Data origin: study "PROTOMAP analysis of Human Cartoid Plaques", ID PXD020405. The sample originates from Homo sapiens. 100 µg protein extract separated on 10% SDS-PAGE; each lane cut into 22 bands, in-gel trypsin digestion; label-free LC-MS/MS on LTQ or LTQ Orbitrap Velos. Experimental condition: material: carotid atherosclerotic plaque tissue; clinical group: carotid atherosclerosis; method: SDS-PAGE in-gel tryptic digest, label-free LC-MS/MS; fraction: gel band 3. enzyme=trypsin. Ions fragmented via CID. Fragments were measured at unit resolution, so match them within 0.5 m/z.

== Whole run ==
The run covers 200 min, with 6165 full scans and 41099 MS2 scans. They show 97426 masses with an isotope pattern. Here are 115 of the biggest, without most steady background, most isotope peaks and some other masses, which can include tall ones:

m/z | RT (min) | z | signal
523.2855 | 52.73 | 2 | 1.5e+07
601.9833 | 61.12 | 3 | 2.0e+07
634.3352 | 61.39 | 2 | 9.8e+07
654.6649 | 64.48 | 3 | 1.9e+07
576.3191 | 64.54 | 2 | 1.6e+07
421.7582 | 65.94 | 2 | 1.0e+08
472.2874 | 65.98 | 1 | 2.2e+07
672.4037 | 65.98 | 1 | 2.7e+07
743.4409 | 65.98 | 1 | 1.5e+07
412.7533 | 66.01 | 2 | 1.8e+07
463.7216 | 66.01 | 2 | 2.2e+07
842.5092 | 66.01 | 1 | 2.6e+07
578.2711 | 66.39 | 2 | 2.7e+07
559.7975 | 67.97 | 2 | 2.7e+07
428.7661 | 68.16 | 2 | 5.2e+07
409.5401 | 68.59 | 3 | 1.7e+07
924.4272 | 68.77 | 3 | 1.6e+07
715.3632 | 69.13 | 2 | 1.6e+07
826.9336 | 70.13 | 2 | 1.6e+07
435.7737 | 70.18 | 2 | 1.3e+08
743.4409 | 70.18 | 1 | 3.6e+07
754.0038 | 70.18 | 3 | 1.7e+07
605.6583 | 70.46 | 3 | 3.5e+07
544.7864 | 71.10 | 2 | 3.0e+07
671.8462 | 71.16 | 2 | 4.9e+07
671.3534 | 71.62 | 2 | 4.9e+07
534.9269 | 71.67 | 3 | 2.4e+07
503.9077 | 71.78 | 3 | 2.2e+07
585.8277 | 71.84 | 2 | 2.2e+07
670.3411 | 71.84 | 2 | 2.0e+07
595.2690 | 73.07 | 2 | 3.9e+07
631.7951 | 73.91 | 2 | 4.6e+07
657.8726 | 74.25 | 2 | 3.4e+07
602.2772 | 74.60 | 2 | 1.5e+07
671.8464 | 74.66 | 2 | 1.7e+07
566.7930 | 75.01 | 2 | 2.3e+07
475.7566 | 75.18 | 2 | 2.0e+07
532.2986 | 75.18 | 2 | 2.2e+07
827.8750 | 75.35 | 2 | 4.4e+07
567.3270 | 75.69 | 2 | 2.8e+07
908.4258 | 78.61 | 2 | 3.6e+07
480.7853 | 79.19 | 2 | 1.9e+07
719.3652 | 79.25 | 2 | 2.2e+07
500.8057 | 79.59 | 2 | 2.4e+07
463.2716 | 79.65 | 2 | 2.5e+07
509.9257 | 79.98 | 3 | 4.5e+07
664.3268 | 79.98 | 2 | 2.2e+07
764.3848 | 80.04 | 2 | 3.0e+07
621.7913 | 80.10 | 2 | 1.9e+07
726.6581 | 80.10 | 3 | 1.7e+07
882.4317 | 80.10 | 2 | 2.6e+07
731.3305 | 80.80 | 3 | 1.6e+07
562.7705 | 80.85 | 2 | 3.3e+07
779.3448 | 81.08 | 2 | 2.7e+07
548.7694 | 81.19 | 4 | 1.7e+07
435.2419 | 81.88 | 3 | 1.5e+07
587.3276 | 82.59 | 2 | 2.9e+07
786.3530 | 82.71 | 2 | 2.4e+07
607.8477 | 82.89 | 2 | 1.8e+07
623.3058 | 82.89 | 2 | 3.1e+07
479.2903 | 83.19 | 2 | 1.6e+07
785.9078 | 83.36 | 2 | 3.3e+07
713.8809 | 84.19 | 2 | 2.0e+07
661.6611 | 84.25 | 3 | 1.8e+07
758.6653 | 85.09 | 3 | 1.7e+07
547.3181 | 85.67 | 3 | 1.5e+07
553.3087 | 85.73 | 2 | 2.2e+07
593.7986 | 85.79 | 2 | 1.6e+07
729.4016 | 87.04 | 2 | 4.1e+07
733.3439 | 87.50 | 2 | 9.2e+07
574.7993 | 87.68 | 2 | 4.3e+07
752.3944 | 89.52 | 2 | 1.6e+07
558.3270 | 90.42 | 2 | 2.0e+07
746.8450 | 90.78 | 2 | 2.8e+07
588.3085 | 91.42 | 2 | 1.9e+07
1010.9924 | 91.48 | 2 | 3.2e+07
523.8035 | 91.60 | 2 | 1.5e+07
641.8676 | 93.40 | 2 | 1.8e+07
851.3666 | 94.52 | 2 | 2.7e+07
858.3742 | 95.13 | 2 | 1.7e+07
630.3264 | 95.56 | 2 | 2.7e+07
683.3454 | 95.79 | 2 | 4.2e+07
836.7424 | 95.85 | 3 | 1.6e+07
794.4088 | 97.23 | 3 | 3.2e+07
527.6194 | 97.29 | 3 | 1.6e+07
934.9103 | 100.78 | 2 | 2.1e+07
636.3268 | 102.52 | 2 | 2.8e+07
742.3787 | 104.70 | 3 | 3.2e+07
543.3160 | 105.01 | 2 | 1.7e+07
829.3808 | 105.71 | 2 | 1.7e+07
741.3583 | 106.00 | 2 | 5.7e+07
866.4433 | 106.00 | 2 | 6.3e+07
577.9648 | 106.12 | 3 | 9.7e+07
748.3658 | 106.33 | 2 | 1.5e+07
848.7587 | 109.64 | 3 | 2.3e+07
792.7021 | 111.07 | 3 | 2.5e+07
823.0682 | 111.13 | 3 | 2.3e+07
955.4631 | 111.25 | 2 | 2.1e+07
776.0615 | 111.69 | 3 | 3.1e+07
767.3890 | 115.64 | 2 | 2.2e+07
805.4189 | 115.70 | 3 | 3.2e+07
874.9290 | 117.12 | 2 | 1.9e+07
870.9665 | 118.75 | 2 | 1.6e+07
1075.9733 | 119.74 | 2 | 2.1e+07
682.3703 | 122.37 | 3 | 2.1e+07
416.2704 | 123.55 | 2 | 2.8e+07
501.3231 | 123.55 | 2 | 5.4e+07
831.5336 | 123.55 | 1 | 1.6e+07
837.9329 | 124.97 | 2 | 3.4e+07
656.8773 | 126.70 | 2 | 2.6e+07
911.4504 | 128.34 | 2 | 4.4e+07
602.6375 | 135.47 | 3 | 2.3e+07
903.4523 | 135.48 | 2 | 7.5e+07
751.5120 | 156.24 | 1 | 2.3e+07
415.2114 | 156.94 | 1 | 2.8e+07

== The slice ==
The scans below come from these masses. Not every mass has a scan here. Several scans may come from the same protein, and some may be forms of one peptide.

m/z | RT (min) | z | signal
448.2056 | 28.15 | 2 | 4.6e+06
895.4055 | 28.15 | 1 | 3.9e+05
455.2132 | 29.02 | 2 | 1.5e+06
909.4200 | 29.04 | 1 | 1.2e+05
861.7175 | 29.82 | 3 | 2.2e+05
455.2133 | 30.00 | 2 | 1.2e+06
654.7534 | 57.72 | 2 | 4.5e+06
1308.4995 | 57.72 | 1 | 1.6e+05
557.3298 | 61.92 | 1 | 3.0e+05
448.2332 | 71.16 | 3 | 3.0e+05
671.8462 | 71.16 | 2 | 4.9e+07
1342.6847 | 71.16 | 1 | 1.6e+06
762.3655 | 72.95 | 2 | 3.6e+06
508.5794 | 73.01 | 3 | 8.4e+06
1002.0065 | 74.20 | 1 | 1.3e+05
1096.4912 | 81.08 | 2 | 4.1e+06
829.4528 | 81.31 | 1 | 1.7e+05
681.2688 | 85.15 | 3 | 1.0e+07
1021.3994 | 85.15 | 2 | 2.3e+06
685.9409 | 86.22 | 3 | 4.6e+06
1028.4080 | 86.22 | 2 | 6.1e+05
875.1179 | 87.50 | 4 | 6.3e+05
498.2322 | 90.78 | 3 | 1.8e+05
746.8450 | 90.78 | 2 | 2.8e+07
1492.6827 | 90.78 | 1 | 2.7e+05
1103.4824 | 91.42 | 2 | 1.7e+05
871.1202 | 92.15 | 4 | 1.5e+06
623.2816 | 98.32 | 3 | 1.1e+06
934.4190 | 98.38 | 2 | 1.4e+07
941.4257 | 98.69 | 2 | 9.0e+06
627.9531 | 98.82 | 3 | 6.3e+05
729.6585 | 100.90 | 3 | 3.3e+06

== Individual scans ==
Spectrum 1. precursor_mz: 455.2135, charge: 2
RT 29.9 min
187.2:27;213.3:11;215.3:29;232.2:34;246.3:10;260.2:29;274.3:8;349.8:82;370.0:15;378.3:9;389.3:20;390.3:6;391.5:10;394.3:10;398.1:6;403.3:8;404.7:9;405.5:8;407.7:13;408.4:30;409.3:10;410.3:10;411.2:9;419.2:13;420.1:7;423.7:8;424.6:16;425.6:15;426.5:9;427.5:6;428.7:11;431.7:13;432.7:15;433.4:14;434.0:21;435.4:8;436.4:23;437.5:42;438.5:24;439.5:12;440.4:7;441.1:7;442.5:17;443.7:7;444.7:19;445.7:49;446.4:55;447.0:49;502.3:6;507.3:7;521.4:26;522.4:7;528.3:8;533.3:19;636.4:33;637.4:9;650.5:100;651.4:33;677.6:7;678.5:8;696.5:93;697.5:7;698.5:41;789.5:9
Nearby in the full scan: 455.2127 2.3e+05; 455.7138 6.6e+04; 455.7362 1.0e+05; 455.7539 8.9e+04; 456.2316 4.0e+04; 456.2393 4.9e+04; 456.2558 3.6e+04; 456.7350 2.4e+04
Ions assigned: none made
Proposed peptide: unassigned

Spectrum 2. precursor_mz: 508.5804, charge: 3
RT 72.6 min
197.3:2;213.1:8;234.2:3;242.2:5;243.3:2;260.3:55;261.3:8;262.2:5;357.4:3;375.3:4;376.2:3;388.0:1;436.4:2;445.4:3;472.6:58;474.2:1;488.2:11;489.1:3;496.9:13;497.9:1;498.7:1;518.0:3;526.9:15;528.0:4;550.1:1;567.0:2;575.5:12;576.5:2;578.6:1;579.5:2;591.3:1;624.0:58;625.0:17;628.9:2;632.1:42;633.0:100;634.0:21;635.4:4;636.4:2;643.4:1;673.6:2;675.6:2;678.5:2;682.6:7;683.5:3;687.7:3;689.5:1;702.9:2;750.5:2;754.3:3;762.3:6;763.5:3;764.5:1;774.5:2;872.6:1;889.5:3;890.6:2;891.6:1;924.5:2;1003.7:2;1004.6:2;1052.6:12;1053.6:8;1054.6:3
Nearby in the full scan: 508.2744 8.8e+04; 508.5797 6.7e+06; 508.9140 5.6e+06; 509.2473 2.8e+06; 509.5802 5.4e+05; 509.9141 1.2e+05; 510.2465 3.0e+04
Ions assigned:
633.0 → b10++
472.6 → y4+
624.0 → b10-H2O++
260.3 → y2+
632.1 → y10++
526.9 → b8++
575.5 → y9++ or b9++
1052.6 → b8+
1053.6 → b8+ isotope
682.6 → y11++
242.2 → y2-H2O+
635.4 → y5+
445.4 → b7++
234.2 → a2+
889.5 → b7+
774.5 → b6+
924.5 → y7+
750.5 → y6+
636.4 → y5+ isotope
Proposed peptide: C[Carbamidomethyl]TLKPC[Propionamide]DYPDIK
Estimated confidence: probable, 90%
Source protein: Complement factor H (CFH, P08603)

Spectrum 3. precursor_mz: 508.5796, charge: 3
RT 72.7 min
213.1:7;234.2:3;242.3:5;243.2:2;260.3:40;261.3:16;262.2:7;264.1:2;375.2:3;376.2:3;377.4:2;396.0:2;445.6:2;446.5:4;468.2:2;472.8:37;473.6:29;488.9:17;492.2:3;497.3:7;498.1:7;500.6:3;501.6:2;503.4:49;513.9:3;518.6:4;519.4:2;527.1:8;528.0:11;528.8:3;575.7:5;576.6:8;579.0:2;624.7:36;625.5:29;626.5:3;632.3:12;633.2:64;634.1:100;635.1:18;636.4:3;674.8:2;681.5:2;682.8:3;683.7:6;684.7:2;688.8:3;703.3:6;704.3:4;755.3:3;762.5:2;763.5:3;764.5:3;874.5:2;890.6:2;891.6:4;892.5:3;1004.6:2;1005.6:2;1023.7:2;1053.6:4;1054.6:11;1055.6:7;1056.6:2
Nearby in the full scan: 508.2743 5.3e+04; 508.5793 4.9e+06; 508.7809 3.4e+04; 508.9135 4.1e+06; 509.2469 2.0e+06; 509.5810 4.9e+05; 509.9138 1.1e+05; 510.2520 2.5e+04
Ions assigned: none made
Proposed peptide: no reliable match

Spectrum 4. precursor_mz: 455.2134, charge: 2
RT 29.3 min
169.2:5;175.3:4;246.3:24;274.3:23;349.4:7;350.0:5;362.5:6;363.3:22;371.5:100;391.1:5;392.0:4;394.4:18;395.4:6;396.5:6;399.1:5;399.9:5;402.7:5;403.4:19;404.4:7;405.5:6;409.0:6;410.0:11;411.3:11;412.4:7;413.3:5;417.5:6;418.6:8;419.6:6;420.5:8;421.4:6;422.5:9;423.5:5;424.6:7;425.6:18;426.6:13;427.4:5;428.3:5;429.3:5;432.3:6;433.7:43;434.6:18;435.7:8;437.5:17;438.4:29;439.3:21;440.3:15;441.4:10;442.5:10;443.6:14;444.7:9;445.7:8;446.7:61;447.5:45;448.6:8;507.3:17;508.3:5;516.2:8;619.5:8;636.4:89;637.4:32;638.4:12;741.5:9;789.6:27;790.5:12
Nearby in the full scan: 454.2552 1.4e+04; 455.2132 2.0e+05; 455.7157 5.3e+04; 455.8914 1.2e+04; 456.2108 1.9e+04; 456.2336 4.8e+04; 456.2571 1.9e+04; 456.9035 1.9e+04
Ions assigned: none made
Proposed peptide: none found

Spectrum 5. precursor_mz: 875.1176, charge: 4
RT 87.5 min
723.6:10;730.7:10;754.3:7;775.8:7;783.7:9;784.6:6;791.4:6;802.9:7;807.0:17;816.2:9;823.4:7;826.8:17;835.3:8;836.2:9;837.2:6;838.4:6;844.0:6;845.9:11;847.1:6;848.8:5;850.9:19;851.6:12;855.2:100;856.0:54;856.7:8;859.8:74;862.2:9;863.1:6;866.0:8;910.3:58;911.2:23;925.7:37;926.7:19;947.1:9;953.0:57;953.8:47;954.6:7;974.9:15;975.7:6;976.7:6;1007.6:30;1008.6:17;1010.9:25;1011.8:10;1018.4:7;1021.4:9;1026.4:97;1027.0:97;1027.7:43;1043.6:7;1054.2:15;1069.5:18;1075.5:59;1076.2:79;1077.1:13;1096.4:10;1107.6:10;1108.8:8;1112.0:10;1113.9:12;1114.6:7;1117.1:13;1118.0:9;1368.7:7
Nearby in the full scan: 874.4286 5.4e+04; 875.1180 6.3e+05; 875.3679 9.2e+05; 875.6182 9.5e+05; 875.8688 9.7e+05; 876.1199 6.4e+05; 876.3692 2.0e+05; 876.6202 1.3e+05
Ions assigned:
1026.4 → y26+++
1027.0 → b17++
1075.5 → y27+++
953.0 → y24+++
925.7 → y15++
1007.6 → y25+++
1010.9 → y17++
974.9 → y16++
723.6 → y12++
1096.4 → y19++
862.2 → y7+
1021.4 → b8+
754.3 → b6-NH3+
863.1 → y7+ isotope
Proposed peptide: C[Carbamidomethyl]NM[Oxidation]GYEYSERGDAVC[Propionamide]TESGWRPLPSC[Carbamidomethyl]EEK
Estimated confidence: likely, 65%
Source protein: Complement factor H (CFH, P08603), if the peptide is right

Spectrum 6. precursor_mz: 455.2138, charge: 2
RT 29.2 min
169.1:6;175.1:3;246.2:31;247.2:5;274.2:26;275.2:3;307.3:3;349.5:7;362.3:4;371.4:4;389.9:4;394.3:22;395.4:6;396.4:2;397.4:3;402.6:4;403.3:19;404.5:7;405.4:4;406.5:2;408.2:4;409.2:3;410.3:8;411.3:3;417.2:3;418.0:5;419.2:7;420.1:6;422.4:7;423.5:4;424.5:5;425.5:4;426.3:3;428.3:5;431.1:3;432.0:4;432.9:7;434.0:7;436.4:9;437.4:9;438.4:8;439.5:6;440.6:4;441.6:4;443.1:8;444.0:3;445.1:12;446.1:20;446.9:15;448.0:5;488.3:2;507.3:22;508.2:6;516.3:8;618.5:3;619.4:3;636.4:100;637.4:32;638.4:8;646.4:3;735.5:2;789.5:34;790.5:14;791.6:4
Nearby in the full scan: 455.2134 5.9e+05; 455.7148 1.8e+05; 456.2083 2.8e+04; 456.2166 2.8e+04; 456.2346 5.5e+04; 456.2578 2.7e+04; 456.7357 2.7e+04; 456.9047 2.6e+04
Ions assigned:
636.4 → y5+
637.4 → y5+ isotope
246.2 → a2+
274.2 → b2+
507.3 → y4+
394.3 → y3+
446.1 → prec-H2O++
403.3 → b3+
516.3 → b4+
404.5 → b3+ isotope
508.2 → y4+ isotope
395.4 → y3+ isotope
307.3 → y2+
735.5 → y6+
Proposed peptide: C[Propionamide]VEISC[Carbamidomethyl]K
Estimated confidence: probable, 90%
Source protein: Complement factor H (CFH, P08603)

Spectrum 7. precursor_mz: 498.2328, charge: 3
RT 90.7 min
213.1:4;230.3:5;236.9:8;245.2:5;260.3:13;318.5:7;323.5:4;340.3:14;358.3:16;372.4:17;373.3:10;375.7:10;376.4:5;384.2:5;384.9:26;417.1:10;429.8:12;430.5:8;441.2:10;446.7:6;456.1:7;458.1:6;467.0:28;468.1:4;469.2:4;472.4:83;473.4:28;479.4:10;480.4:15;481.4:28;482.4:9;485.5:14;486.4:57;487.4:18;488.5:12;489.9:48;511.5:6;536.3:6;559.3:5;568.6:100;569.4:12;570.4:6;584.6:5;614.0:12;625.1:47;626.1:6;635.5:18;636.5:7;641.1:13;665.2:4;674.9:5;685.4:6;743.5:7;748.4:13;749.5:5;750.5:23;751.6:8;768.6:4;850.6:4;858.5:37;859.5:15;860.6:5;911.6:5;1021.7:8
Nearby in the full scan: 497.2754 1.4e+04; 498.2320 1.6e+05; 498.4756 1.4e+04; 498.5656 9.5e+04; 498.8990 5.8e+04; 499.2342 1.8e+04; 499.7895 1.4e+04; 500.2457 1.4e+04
Against scan 2, the neutral mass is about 31.04 Da lighter. Recurring here: scan 2's y2+, y4+, y5+ and y6+. Shifted by that mass, divided by the ion's charge: scan 2's b6+ to 743.5, b7+ to 858.5, b7++ to 429.8, b8++ to 511.5.
Ions assigned:
568.6 → y9++
472.4 → y4+
486.4 → b4+
625.1 → y10++
858.5 → b7+
473.4 → y4+ isotope
750.5 → y6+
635.5 → y5+
487.4 → b4+ isotope
372.4 → b6++
358.3 → b3+
859.5 → b7+ isotope
340.3 → b3-H2O+
260.3 → y2+
429.8 → b7++
375.7 → y6++
417.1 → y10+++
751.6 → y6+ isotope
236.9 → y4++
456.1 → y7++
636.5 → y5+ isotope
743.5 → b6+
511.5 → b8++
245.2 → b2+
Proposed peptide: C[Pyro-carbamidomethyl]TLKPC[Carbamidomethyl]DYPDIK
Estimated confidence: probable, 90%
Source protein: Complement factor H (CFH, P08603)

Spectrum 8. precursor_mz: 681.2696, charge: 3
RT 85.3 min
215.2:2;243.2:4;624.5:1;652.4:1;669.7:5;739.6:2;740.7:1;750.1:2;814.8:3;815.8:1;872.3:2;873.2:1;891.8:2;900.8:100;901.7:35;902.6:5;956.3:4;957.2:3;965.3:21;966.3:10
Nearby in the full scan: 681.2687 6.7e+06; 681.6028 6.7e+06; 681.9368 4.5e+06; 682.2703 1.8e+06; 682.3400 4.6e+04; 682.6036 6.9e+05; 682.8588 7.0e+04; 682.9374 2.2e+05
Ions assigned:
900.8 → y15++
965.3 → y16++
243.2 → b2+
814.8 → y13++
215.2 → a2+
624.5 → y5+
Proposed peptide: IEGDEEMHC[Carbamidomethyl]SDDGFWSK
Estimated confidence: probable, 90%
Source protein: Complement factor H (CFH, P08603)

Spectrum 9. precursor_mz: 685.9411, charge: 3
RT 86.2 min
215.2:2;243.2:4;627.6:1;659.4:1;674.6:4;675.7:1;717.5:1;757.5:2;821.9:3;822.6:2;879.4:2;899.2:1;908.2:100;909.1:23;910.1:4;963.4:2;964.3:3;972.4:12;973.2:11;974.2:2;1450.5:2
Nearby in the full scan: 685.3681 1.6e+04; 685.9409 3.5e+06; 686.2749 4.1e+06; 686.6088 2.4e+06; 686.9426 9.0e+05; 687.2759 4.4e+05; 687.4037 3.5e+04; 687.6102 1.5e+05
Ions assigned: none made
Proposed peptide: no reliable match

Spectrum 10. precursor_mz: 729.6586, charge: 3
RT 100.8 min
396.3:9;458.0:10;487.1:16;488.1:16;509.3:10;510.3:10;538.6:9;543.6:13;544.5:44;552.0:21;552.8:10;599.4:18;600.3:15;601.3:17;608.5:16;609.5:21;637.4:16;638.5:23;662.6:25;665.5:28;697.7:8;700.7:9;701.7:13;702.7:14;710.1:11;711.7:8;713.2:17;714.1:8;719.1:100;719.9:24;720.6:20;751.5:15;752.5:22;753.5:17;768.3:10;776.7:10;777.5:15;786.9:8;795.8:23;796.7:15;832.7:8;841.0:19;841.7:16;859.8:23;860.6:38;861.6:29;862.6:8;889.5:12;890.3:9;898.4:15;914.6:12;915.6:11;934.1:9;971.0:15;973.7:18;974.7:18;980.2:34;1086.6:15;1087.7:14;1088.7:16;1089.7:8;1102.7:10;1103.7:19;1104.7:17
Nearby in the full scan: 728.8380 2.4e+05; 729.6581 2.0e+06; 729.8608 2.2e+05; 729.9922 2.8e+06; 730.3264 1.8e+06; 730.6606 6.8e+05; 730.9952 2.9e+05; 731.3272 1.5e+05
Ions assigned:
719.1 → b11++
599.4 → b4+ or y10-H2O++
608.5 → y10++
637.4 → y5+ or b10++
751.5 → y6+
914.6 → y7+
509.3 → y4+
Proposed peptide: KC[Carbamidomethyl]YFPYLEN[Deamidated]GYNQNYGR
Estimated confidence: unlikely, 35%
Source protein: Complement factor H (CFH, P08603) (or a close relative), if the peptide is right

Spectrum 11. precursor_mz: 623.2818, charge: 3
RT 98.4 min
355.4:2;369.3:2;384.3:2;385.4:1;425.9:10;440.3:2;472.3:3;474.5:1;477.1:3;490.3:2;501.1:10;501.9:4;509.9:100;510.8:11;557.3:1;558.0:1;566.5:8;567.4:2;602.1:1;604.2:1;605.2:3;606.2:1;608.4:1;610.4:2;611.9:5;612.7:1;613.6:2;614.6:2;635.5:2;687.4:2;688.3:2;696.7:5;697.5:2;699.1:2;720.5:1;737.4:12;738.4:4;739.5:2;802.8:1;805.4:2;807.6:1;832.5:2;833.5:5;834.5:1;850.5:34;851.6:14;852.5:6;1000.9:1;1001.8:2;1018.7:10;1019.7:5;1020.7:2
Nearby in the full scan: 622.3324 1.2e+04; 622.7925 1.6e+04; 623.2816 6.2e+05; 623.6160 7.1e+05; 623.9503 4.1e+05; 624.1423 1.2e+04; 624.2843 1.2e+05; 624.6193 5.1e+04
Ions assigned:
509.9 → y9++
850.5 → b7+
851.6 → b7+ isotope
737.4 → b6+
1018.7 → y9+
425.9 → b7++
501.1 → y9-H2O++
566.5 → y10++
1019.7 → y9+ isotope
696.7 → y12++
833.5 → b7-NH3+
738.4 → b6+ isotope
477.1 → b4+
472.3 → y4+
699.1 → b12++
635.5 → y5+
687.4 → y12-H2O++
834.5 → b7-NH3+ isotope
Proposed peptide: SC[Carbamidomethyl]DNPYIPNGDYSPLR
Estimated confidence: probable, 90%
Source protein: Complement factor H (CFH, P08603)

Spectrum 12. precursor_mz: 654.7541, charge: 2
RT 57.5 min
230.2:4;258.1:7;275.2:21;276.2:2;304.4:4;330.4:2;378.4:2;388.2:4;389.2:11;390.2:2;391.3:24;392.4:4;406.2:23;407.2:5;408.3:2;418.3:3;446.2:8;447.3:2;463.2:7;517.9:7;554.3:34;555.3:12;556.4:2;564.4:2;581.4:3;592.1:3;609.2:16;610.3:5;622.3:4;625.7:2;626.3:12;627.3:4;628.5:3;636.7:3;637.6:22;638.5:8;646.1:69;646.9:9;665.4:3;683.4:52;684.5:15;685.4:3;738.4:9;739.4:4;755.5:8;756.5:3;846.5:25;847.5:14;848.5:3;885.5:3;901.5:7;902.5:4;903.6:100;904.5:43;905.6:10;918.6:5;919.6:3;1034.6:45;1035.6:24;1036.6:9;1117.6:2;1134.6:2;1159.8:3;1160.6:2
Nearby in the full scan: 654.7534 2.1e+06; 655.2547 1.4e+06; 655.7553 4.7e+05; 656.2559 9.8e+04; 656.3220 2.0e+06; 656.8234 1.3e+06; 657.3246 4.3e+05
Ions assigned:
903.6 → y7+
646.1 → prec-H2O++
683.4 → y5+
1034.6 → y8+
904.5 → y7+ isotope
554.3 → y4+
846.5 → y6+
391.3 → y3+
1035.6 → y8+ isotope
406.2 → b3+
275.2 → b2+
684.5 → y5+ isotope
847.5 → y6+ isotope
555.3 → y4+ isotope
626.3 → b5+
389.2 → b3-NH3+
738.4 → b6-NH3+
446.2 → b4-NH3+
755.5 → b6+
517.9 → y8++
901.5 → b7-NH3+
258.1 → b2-NH3+
463.2 → b4+
407.2 → b3+ isotope
902.5 → b7-NH3+ isotope
388.2 → b3-H2O+
739.4 → b6-NH3+ isotope
392.4 → y3+ isotope
304.4 → y2+
627.3 → b5+ isotope
885.5 → y7-H2O+
665.4 → y5-H2O+
756.5 → b6+ isotope
390.2 → b3-NH3+ isotope
1134.6 → b9+
447.3 → b4-NH3+ isotope
Proposed peptide: C[Carbamidomethyl]NMGYEYSER
Estimated confidence: confident, 99%
Source protein: Complement factor H (CFH, P08603)

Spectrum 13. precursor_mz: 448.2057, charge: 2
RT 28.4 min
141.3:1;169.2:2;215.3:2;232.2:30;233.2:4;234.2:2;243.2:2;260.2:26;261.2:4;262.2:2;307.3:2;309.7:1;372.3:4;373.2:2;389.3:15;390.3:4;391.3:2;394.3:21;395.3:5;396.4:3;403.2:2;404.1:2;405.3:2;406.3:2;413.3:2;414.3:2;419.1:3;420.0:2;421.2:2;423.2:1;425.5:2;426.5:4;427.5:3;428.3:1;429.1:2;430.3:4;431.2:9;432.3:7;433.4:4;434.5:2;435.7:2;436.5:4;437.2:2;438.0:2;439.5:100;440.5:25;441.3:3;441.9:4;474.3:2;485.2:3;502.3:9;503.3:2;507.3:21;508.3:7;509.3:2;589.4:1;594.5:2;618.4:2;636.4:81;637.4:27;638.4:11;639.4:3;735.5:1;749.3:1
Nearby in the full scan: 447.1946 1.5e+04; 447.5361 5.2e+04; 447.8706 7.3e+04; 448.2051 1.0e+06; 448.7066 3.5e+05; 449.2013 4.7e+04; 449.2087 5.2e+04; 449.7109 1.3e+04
Against scan 6, the neutral mass is about 14.02 Da lighter. The peaks in common include scan 6's y2+, y3+, y4+ and y5+. Shifted by that mass: scan 6's b2+ to 260.2, b3+ to 389.3, b4+ to 502.3.
Ions assigned:
439.5 → prec-H2O++
636.4 → y5+
232.2 → a2+
637.4 → y5+ isotope
260.2 → b2+
394.3 → y3+
507.3 → y4+
389.3 → b3+
502.3 → b4+
508.3 → y4+ isotope
395.3 → y3+ isotope
390.3 → b3+ isotope
307.3 → y2+
503.3 → b4+ isotope
Proposed peptide: C[Carbamidomethyl]VEISC[Carbamidomethyl]K
Estimated confidence: confident, 99%
Source protein: Complement factor H (CFH, P08603)

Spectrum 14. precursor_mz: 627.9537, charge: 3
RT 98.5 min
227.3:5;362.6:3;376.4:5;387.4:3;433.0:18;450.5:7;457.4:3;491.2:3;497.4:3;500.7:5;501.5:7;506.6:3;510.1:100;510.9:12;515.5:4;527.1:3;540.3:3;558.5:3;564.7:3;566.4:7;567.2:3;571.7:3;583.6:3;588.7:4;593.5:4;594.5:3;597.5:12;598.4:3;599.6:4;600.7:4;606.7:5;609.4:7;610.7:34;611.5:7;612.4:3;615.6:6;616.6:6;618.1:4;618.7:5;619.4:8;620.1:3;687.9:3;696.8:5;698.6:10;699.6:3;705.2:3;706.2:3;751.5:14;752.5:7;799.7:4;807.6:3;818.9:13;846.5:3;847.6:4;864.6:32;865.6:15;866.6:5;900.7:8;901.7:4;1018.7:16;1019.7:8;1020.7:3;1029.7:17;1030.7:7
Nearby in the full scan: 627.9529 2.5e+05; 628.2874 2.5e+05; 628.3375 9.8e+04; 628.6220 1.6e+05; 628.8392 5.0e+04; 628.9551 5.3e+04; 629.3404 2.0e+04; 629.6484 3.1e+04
Ions assigned:
510.1 → y9++
864.6 → b7+
433.0 → b7++
1018.7 → y9+
865.6 → b7+ isotope
751.5 → b6+
1019.7 → y9+ isotope
752.5 → b6+ isotope
807.6 → y7+
491.2 → b4+
Proposed peptide: SC[Propionamide]DNPYIPNGDYSPLR
Estimated confidence: unlikely, 30%
Source protein: Complement factor H (CFH, P08603), if the peptide is right

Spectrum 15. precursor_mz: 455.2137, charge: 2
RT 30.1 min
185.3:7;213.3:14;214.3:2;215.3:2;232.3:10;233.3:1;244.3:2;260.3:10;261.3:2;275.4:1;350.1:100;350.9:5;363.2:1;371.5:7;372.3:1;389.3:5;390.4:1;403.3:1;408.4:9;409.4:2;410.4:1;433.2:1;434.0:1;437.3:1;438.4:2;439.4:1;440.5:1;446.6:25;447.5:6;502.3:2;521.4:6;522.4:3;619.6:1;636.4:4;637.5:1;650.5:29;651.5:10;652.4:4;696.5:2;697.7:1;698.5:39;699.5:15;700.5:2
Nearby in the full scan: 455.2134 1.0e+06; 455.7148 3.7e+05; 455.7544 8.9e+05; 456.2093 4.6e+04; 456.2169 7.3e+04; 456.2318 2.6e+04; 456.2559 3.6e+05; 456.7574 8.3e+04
Ions assigned: none made
Proposed peptide: none found

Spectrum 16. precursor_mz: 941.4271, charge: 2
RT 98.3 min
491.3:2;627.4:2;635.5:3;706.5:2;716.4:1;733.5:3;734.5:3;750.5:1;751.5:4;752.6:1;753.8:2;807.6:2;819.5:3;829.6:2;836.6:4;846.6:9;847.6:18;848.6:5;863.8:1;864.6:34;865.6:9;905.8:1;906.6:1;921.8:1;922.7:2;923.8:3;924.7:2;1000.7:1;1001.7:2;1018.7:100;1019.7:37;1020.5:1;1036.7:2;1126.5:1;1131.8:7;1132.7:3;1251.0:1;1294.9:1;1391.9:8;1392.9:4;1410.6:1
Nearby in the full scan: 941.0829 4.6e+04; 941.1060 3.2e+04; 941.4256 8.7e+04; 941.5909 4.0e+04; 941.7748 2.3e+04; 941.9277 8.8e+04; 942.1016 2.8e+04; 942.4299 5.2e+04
Against scan 11, the neutral mass is about 14.02 Da heavier. Recurring here: scan 11's y5+ and y9+. Shifted by that mass: scan 11's b6+ to 751.5, b7+ to 864.6.
Ions assigned:
1018.7 → y9+
1019.7 → y9+ isotope
864.6 → b7+
847.6 → b7-NH3+
865.6 → b7+ isotope
846.6 → b7-H2O+
1391.9 → y12+
1131.8 → y10+
848.6 → b7-NH3+ isotope
1392.9 → y12+ isotope
836.6 → a7+
751.5 → b6+
734.5 → b6-NH3+
635.5 → y5+
807.6 → y7+
752.6 → b6+ isotope
750.5 → y6+
Proposed peptide: SC[Propionamide]DNPYIPNGDYSPLR
Estimated confidence: likely, 70%
Source protein: Complement factor H (CFH, P08603), if the peptide is right

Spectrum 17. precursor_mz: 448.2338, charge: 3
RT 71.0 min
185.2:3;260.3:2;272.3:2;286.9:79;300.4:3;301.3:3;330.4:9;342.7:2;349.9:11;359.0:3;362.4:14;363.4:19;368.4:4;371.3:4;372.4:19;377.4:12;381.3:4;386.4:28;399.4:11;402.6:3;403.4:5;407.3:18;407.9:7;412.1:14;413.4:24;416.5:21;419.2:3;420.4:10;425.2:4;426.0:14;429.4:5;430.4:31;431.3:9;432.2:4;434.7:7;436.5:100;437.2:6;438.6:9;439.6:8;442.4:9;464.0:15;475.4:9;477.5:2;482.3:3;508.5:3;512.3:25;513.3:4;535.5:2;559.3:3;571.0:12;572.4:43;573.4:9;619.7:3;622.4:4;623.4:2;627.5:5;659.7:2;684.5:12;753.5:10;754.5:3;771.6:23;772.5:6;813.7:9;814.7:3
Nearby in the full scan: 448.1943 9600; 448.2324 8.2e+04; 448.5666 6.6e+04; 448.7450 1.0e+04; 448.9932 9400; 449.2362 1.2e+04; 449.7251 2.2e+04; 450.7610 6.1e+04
Ions assigned:
286.9 → y5++
572.4 → y5+
386.4 → b8++
512.3 → b5+
771.6 → b8+
416.5 → y8++
464.0 → y9-H2O++
362.4 → y3+
426.0 → b9-H2O++
684.5 → b7+
571.0 → y11-H2O++
377.4 → b8-H2O++
349.9 → y7-H2O++
399.4 → b4+
475.4 → y4+
442.4 → prec-H2O+++
573.4 → y5+ isotope
330.4 → y6++
772.5 → b8+ isotope
627.5 → b6+
381.3 → b4-H2O+
513.3 → b5+ isotope
371.3 → a4+
359.0 → y7++
185.2 → b2+
272.3 → a3+
Proposed peptide: SPDVIN[Deamidated]GSPISQK
Estimated confidence: confident, 98%
Source protein: Complement factor H (CFH, P08603)

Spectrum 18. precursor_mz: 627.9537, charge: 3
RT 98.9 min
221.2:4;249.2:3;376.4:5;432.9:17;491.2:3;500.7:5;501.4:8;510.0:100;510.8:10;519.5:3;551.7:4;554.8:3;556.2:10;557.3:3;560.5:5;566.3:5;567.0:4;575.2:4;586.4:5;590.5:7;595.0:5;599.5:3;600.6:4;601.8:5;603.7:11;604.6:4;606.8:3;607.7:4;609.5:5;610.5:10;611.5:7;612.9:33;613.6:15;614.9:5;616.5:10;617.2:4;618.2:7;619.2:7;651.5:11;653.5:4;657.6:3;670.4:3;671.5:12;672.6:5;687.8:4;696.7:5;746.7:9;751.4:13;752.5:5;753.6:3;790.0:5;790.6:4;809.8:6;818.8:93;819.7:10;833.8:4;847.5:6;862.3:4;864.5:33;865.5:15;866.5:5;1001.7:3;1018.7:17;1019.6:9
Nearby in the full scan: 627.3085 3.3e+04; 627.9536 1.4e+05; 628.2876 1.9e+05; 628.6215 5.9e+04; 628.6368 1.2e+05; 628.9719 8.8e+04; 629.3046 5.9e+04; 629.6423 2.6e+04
Ions assigned: none made
Proposed peptide: none found

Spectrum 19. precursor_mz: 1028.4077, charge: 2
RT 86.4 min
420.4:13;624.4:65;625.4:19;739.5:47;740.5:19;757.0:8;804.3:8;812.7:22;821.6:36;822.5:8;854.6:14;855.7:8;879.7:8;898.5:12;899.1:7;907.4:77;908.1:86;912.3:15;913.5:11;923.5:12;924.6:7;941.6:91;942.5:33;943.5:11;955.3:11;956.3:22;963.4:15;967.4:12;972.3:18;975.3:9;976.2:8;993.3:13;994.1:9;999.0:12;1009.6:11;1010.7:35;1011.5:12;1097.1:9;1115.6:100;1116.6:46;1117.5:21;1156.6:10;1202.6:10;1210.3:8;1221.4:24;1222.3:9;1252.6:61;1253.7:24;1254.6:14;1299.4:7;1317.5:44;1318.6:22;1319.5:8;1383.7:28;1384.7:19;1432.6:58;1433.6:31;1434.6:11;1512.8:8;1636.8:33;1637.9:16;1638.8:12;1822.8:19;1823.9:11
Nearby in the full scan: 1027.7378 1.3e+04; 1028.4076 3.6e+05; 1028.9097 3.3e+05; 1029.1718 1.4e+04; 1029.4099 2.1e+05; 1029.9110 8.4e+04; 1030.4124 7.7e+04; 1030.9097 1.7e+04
Compared with scan 8, the neutral mass is about 14.01 Da heavier. Shared peaks include scan 8's y5+. Moved by the same mass, divided by the ion's charge: that scan's y13++ to 821.6, y15++ to 907.4, y16++ to 972.3.
Ions assigned:
1115.6 → y9+
941.6 → y8+
907.4 → y15++
624.4 → y5+
1252.6 → y10+
1432.6 → b12+
739.5 → y6+
1116.6 → y9+ isotope
1317.5 → b11+
821.6 → y13++
1636.8 → b14+
942.5 → y8+ isotope
1433.6 → b12+ isotope
1383.7 → y11+
1253.7 → y10+ isotope
812.7 → y13-H2O++
1318.6 → b11+ isotope
740.5 → y6+ isotope
1384.7 → y11+ isotope
625.4 → y5+ isotope
1822.8 → b15+
972.3 → y16++
1637.9 → b14+ isotope
854.6 → y7+
420.4 → y3+
898.5 → y15-H2O++
923.5 → b8-H2O+ or y8-H2O+
913.5 → a8+
1823.9 → b15+ isotope
1202.6 → b10+
1512.8 → y12+
804.3 → b7+
757.0 → y12++
855.7 → y7+ isotope
1299.4 → b11-H2O+
Proposed peptide: IEGDEEMHC[Propionamide]SDDGFWSK
Estimated confidence: likely, 70%
Source protein: Complement factor H (CFH, P08603), if the peptide is right

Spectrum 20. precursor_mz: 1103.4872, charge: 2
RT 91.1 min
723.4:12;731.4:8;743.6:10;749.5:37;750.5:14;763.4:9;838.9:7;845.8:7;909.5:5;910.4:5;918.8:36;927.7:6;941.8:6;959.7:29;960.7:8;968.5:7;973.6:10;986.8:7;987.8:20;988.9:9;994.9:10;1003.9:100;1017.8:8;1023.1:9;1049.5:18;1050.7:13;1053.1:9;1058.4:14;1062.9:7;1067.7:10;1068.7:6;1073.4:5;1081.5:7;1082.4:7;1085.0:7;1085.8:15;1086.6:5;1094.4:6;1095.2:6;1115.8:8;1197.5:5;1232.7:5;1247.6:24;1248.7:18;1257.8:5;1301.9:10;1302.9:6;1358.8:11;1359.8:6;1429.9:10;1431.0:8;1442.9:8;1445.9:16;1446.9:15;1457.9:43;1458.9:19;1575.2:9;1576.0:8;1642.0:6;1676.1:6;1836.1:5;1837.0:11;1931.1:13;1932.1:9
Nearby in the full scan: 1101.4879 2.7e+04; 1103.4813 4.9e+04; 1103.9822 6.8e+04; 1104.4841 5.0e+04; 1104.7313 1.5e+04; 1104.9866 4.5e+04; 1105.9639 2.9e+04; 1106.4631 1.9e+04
Ions assigned:
1003.9 → y17++
1457.9 → b13+
749.5 → y6+
918.8 → y15++
959.7 → y8+
1247.6 → b11+
1458.9 → b13+ isotope
1248.7 → b11+ isotope
1445.9 → y12+
1446.9 → y12+ isotope
750.5 → y6+ isotope
1931.1 → b17+
723.4 → y12++
1358.8 → y11+
743.6 → b7-H2O+
1429.9 → a13+
1301.9 → y10+
1932.1 → b17+ isotope
731.4 → y6-H2O+
960.7 → y8+ isotope
1115.8 → y9+
1302.9 → y10+ isotope
1642.0 → b15+
1676.1 → y14+
1359.8 → y11+ isotope
1836.1 → y15+
Proposed peptide: [Formyl]-GDAVC[Carbamidomethyl]TESGWRPLPSC[Carbamidomethyl]EEK
Estimated confidence: likely, 80%
Source protein: Complement factor H (CFH, P08603), if the peptide is right

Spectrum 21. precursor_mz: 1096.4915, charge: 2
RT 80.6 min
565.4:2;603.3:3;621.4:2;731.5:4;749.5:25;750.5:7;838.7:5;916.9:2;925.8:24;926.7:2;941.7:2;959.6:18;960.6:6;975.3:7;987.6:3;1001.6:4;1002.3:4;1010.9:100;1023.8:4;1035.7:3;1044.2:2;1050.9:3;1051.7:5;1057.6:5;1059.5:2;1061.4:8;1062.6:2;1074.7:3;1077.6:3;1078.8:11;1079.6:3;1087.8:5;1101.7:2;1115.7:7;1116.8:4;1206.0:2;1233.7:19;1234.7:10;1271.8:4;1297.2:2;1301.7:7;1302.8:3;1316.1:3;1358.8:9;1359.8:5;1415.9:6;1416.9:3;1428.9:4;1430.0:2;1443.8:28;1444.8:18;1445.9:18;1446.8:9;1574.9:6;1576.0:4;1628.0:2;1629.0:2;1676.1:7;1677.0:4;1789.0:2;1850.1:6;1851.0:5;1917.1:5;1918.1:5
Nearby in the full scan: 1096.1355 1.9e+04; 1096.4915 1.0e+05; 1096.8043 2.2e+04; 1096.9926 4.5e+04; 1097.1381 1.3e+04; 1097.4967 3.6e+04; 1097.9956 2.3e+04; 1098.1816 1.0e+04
Ions assigned:
1010.9 → y17++
1443.8 → b13+
749.5 → y6+
925.8 → y15++
1233.7 → b11+
1445.9 → y12+
1444.8 → b13+ isotope
959.6 → y8+
1234.7 → b11+ isotope
1358.8 → y11+
1446.8 → y12+ isotope
1115.7 → y9+
975.3 → y16++
1676.1 → y14+
750.5 → y6+ isotope
1301.7 → y10+
1574.9 → y13+
1415.9 → a13+
1850.1 → y15+
960.6 → y8+ isotope
1917.1 → b17+
1087.8 → prec-H2O++
1918.1 → b17+ isotope
1359.8 → y11+ isotope
1851.0 → y15+ isotope
838.7 → y14++
1116.8 → y9+ isotope
1576.0 → y13+ isotope
1677.0 → y14+ isotope
731.5 → y6-H2O+
1428.9 → y12-NH3+
1001.6 → y17-H2O++
1077.6 → b10+
565.4 → y4+
1430.0 → y12-NH3+ isotope
941.7 → y8-H2O+
1059.5 → b10-H2O+
1628.0 → b15+
1629.0 → b15+ isotope
Proposed peptide: GDAVC[Propionamide]TESGWRPLPSC[Carbamidomethyl]EEK
Estimated confidence: probable, 90%
Source protein: Complement factor H (CFH, P08603)

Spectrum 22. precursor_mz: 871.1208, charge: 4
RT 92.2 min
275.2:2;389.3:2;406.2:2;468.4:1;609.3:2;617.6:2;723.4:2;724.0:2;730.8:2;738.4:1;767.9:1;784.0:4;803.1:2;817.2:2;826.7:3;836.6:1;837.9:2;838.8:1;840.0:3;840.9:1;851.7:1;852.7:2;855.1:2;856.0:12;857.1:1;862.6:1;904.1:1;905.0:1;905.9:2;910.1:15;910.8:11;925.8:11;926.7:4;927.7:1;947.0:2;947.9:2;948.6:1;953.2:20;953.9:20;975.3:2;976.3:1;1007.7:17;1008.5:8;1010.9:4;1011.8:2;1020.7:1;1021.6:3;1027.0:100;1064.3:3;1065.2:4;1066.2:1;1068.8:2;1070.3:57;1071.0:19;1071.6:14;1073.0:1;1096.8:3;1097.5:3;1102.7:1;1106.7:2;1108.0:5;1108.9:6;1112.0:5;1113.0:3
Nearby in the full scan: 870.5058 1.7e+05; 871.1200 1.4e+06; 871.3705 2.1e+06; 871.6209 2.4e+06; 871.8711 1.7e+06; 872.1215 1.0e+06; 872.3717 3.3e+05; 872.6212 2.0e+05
Ions assigned:
953.2 → y24+++
910.1 → y23+++
925.8 → y15++
1108.0 → y28+++
1097.5 → y9-H2O+
406.2 → b3+
275.2 → b2+
Proposed peptide: C[Carbamidomethyl]NMGYEYSERGDAVC[Propionamide]TESGWRPLPSC[Carbamidomethyl]EEK
Estimated confidence: likely, 80%
Source protein: Complement factor H (CFH, P08603), if the peptide is right

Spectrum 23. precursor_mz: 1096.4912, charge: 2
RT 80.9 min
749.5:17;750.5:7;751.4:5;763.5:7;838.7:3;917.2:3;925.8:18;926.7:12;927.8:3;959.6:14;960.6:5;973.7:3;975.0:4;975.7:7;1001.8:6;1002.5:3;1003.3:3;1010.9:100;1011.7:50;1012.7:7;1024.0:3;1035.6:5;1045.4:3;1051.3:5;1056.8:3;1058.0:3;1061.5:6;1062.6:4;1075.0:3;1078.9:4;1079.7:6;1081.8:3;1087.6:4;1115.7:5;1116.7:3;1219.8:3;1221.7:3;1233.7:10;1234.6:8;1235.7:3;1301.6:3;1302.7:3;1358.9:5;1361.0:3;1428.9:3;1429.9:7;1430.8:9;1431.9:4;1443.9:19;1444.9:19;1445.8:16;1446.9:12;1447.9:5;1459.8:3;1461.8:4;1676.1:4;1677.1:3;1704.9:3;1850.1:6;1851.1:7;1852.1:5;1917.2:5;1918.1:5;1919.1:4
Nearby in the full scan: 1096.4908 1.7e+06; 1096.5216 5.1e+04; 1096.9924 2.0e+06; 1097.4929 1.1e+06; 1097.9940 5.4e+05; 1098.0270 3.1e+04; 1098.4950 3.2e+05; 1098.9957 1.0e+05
The same precursor as scan 21 and at about the same time. The peaks in common include scan 21's y8+, y9+, y11+, y12+, y14++, y15+, y15++ and y17++.
Ions assigned:
1010.9 → y17++
1444.9 → b13+ isotope
1443.9 → b13+
925.8 → y15++
749.5 → y6+
1445.8 → y12+
959.6 → y8+
1446.9 → y12+ isotope
1233.7 → b11+
1234.6 → b11+ isotope
750.5 → y6+ isotope
1851.1 → y15+ isotope
1850.1 → y15+
1115.7 → y9+
1358.9 → y11+
960.6 → y8+ isotope
838.7 → y14++
1302.7 → a12+
1428.9 → y12-NH3+
1116.7 → y9+ isotope
Proposed peptide: GDAVC[Propionamide]TESGWRPLPSC[Carbamidomethyl]EEK
Estimated confidence: probable, 90%
Source protein: Complement factor H (CFH, P08603)

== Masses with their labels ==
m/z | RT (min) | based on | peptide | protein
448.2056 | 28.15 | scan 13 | C[Carbamidomethyl]VEISC[Carbamidomethyl]K | CFH
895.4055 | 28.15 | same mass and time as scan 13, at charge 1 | C[Carbamidomethyl]VEISC[Carbamidomethyl]K | CFH
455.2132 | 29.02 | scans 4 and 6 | C[Propionamide]VEISC[Carbamidomethyl]K | CFH
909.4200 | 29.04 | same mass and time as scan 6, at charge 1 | C[Propionamide]VEISC[Carbamidomethyl]K | CFH
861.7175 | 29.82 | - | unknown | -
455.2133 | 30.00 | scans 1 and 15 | unknown | -
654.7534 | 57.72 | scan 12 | C[Carbamidomethyl]NMGYEYSER | CFH
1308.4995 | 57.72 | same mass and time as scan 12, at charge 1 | C[Carbamidomethyl]NMGYEYSER | CFH
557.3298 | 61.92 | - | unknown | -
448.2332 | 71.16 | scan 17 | SPDVIN[Deamidated]GSPISQK | CFH
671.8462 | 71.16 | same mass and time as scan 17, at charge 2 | SPDVIN[Deamidated]GSPISQK | CFH
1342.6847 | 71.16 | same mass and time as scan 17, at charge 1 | SPDVIN[Deamidated]GSPISQK | CFH
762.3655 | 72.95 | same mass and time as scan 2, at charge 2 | C[Carbamidomethyl]TLKPC[Propionamide]DYPDIK | CFH
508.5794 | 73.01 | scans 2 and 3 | C[Carbamidomethyl]TLKPC[Propionamide]DYPDIK | CFH
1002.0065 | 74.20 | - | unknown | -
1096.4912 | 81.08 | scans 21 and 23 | GDAVC[Propionamide]TESGWRPLPSC[Carbamidomethyl]EEK | CFH
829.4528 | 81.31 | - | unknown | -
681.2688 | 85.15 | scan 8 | IEGDEEMHC[Carbamidomethyl]SDDGFWSK | CFH
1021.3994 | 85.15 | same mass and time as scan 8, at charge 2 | IEGDEEMHC[Carbamidomethyl]SDDGFWSK | CFH
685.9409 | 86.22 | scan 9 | unknown | -
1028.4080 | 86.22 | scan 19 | IEGDEEMHC[Propionamide]SDDGFWSK (uncertain) | CFH, if the peptide is right
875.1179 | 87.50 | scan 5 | C[Carbamidomethyl]NM[Oxidation]GYEYSERGDAVC[Propionamide]TESGWRPLPSC[Carbamidomethyl]EEK (uncertain) | CFH, if the peptide is right
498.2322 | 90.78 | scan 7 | C[Pyro-carbamidomethyl]TLKPC[Carbamidomethyl]DYPDIK | CFH
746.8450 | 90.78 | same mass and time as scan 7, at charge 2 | C[Pyro-carbamidomethyl]TLKPC[Carbamidomethyl]DYPDIK | CFH
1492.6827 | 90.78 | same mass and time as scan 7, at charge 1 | C[Pyro-carbamidomethyl]TLKPC[Carbamidomethyl]DYPDIK | CFH
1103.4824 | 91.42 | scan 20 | [Formyl]-GDAVC[Carbamidomethyl]TESGWRPLPSC[Carbamidomethyl]EEK (uncertain) | CFH, if the peptide is right
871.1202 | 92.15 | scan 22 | C[Carbamidomethyl]NMGYEYSERGDAVC[Propionamide]TESGWRPLPSC[Carbamidomethyl]EEK (uncertain) | CFH, if the peptide is right
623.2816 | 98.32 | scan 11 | SC[Carbamidomethyl]DNPYIPNGDYSPLR | CFH
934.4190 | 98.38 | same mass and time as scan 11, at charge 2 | SC[Carbamidomethyl]DNPYIPNGDYSPLR | CFH
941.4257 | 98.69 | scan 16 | SC[Propionamide]DNPYIPNGDYSPLR (uncertain) | CFH, if the peptide is right
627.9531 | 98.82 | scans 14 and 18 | SC[Propionamide]DNPYIPNGDYSPLR (only a guess) | CFH, if the peptide is right
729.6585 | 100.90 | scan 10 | KC[Carbamidomethyl]YFPYLEN[Deamidated]GYNQNYGR (only a guess) | CFH (or a close relative), if the peptide is right

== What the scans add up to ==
- Scans 2, 6, 7, 8, 11, 12, 13, 17, 21 and 23: 7 peptides of Complement factor H (CFH, P08603). These scans cover residues 184-200, 205-224, 237-281 and 320-331 of its 1231 residues. Scans 5, 10, 14, 16, 19, 20 and 22 may belong here too.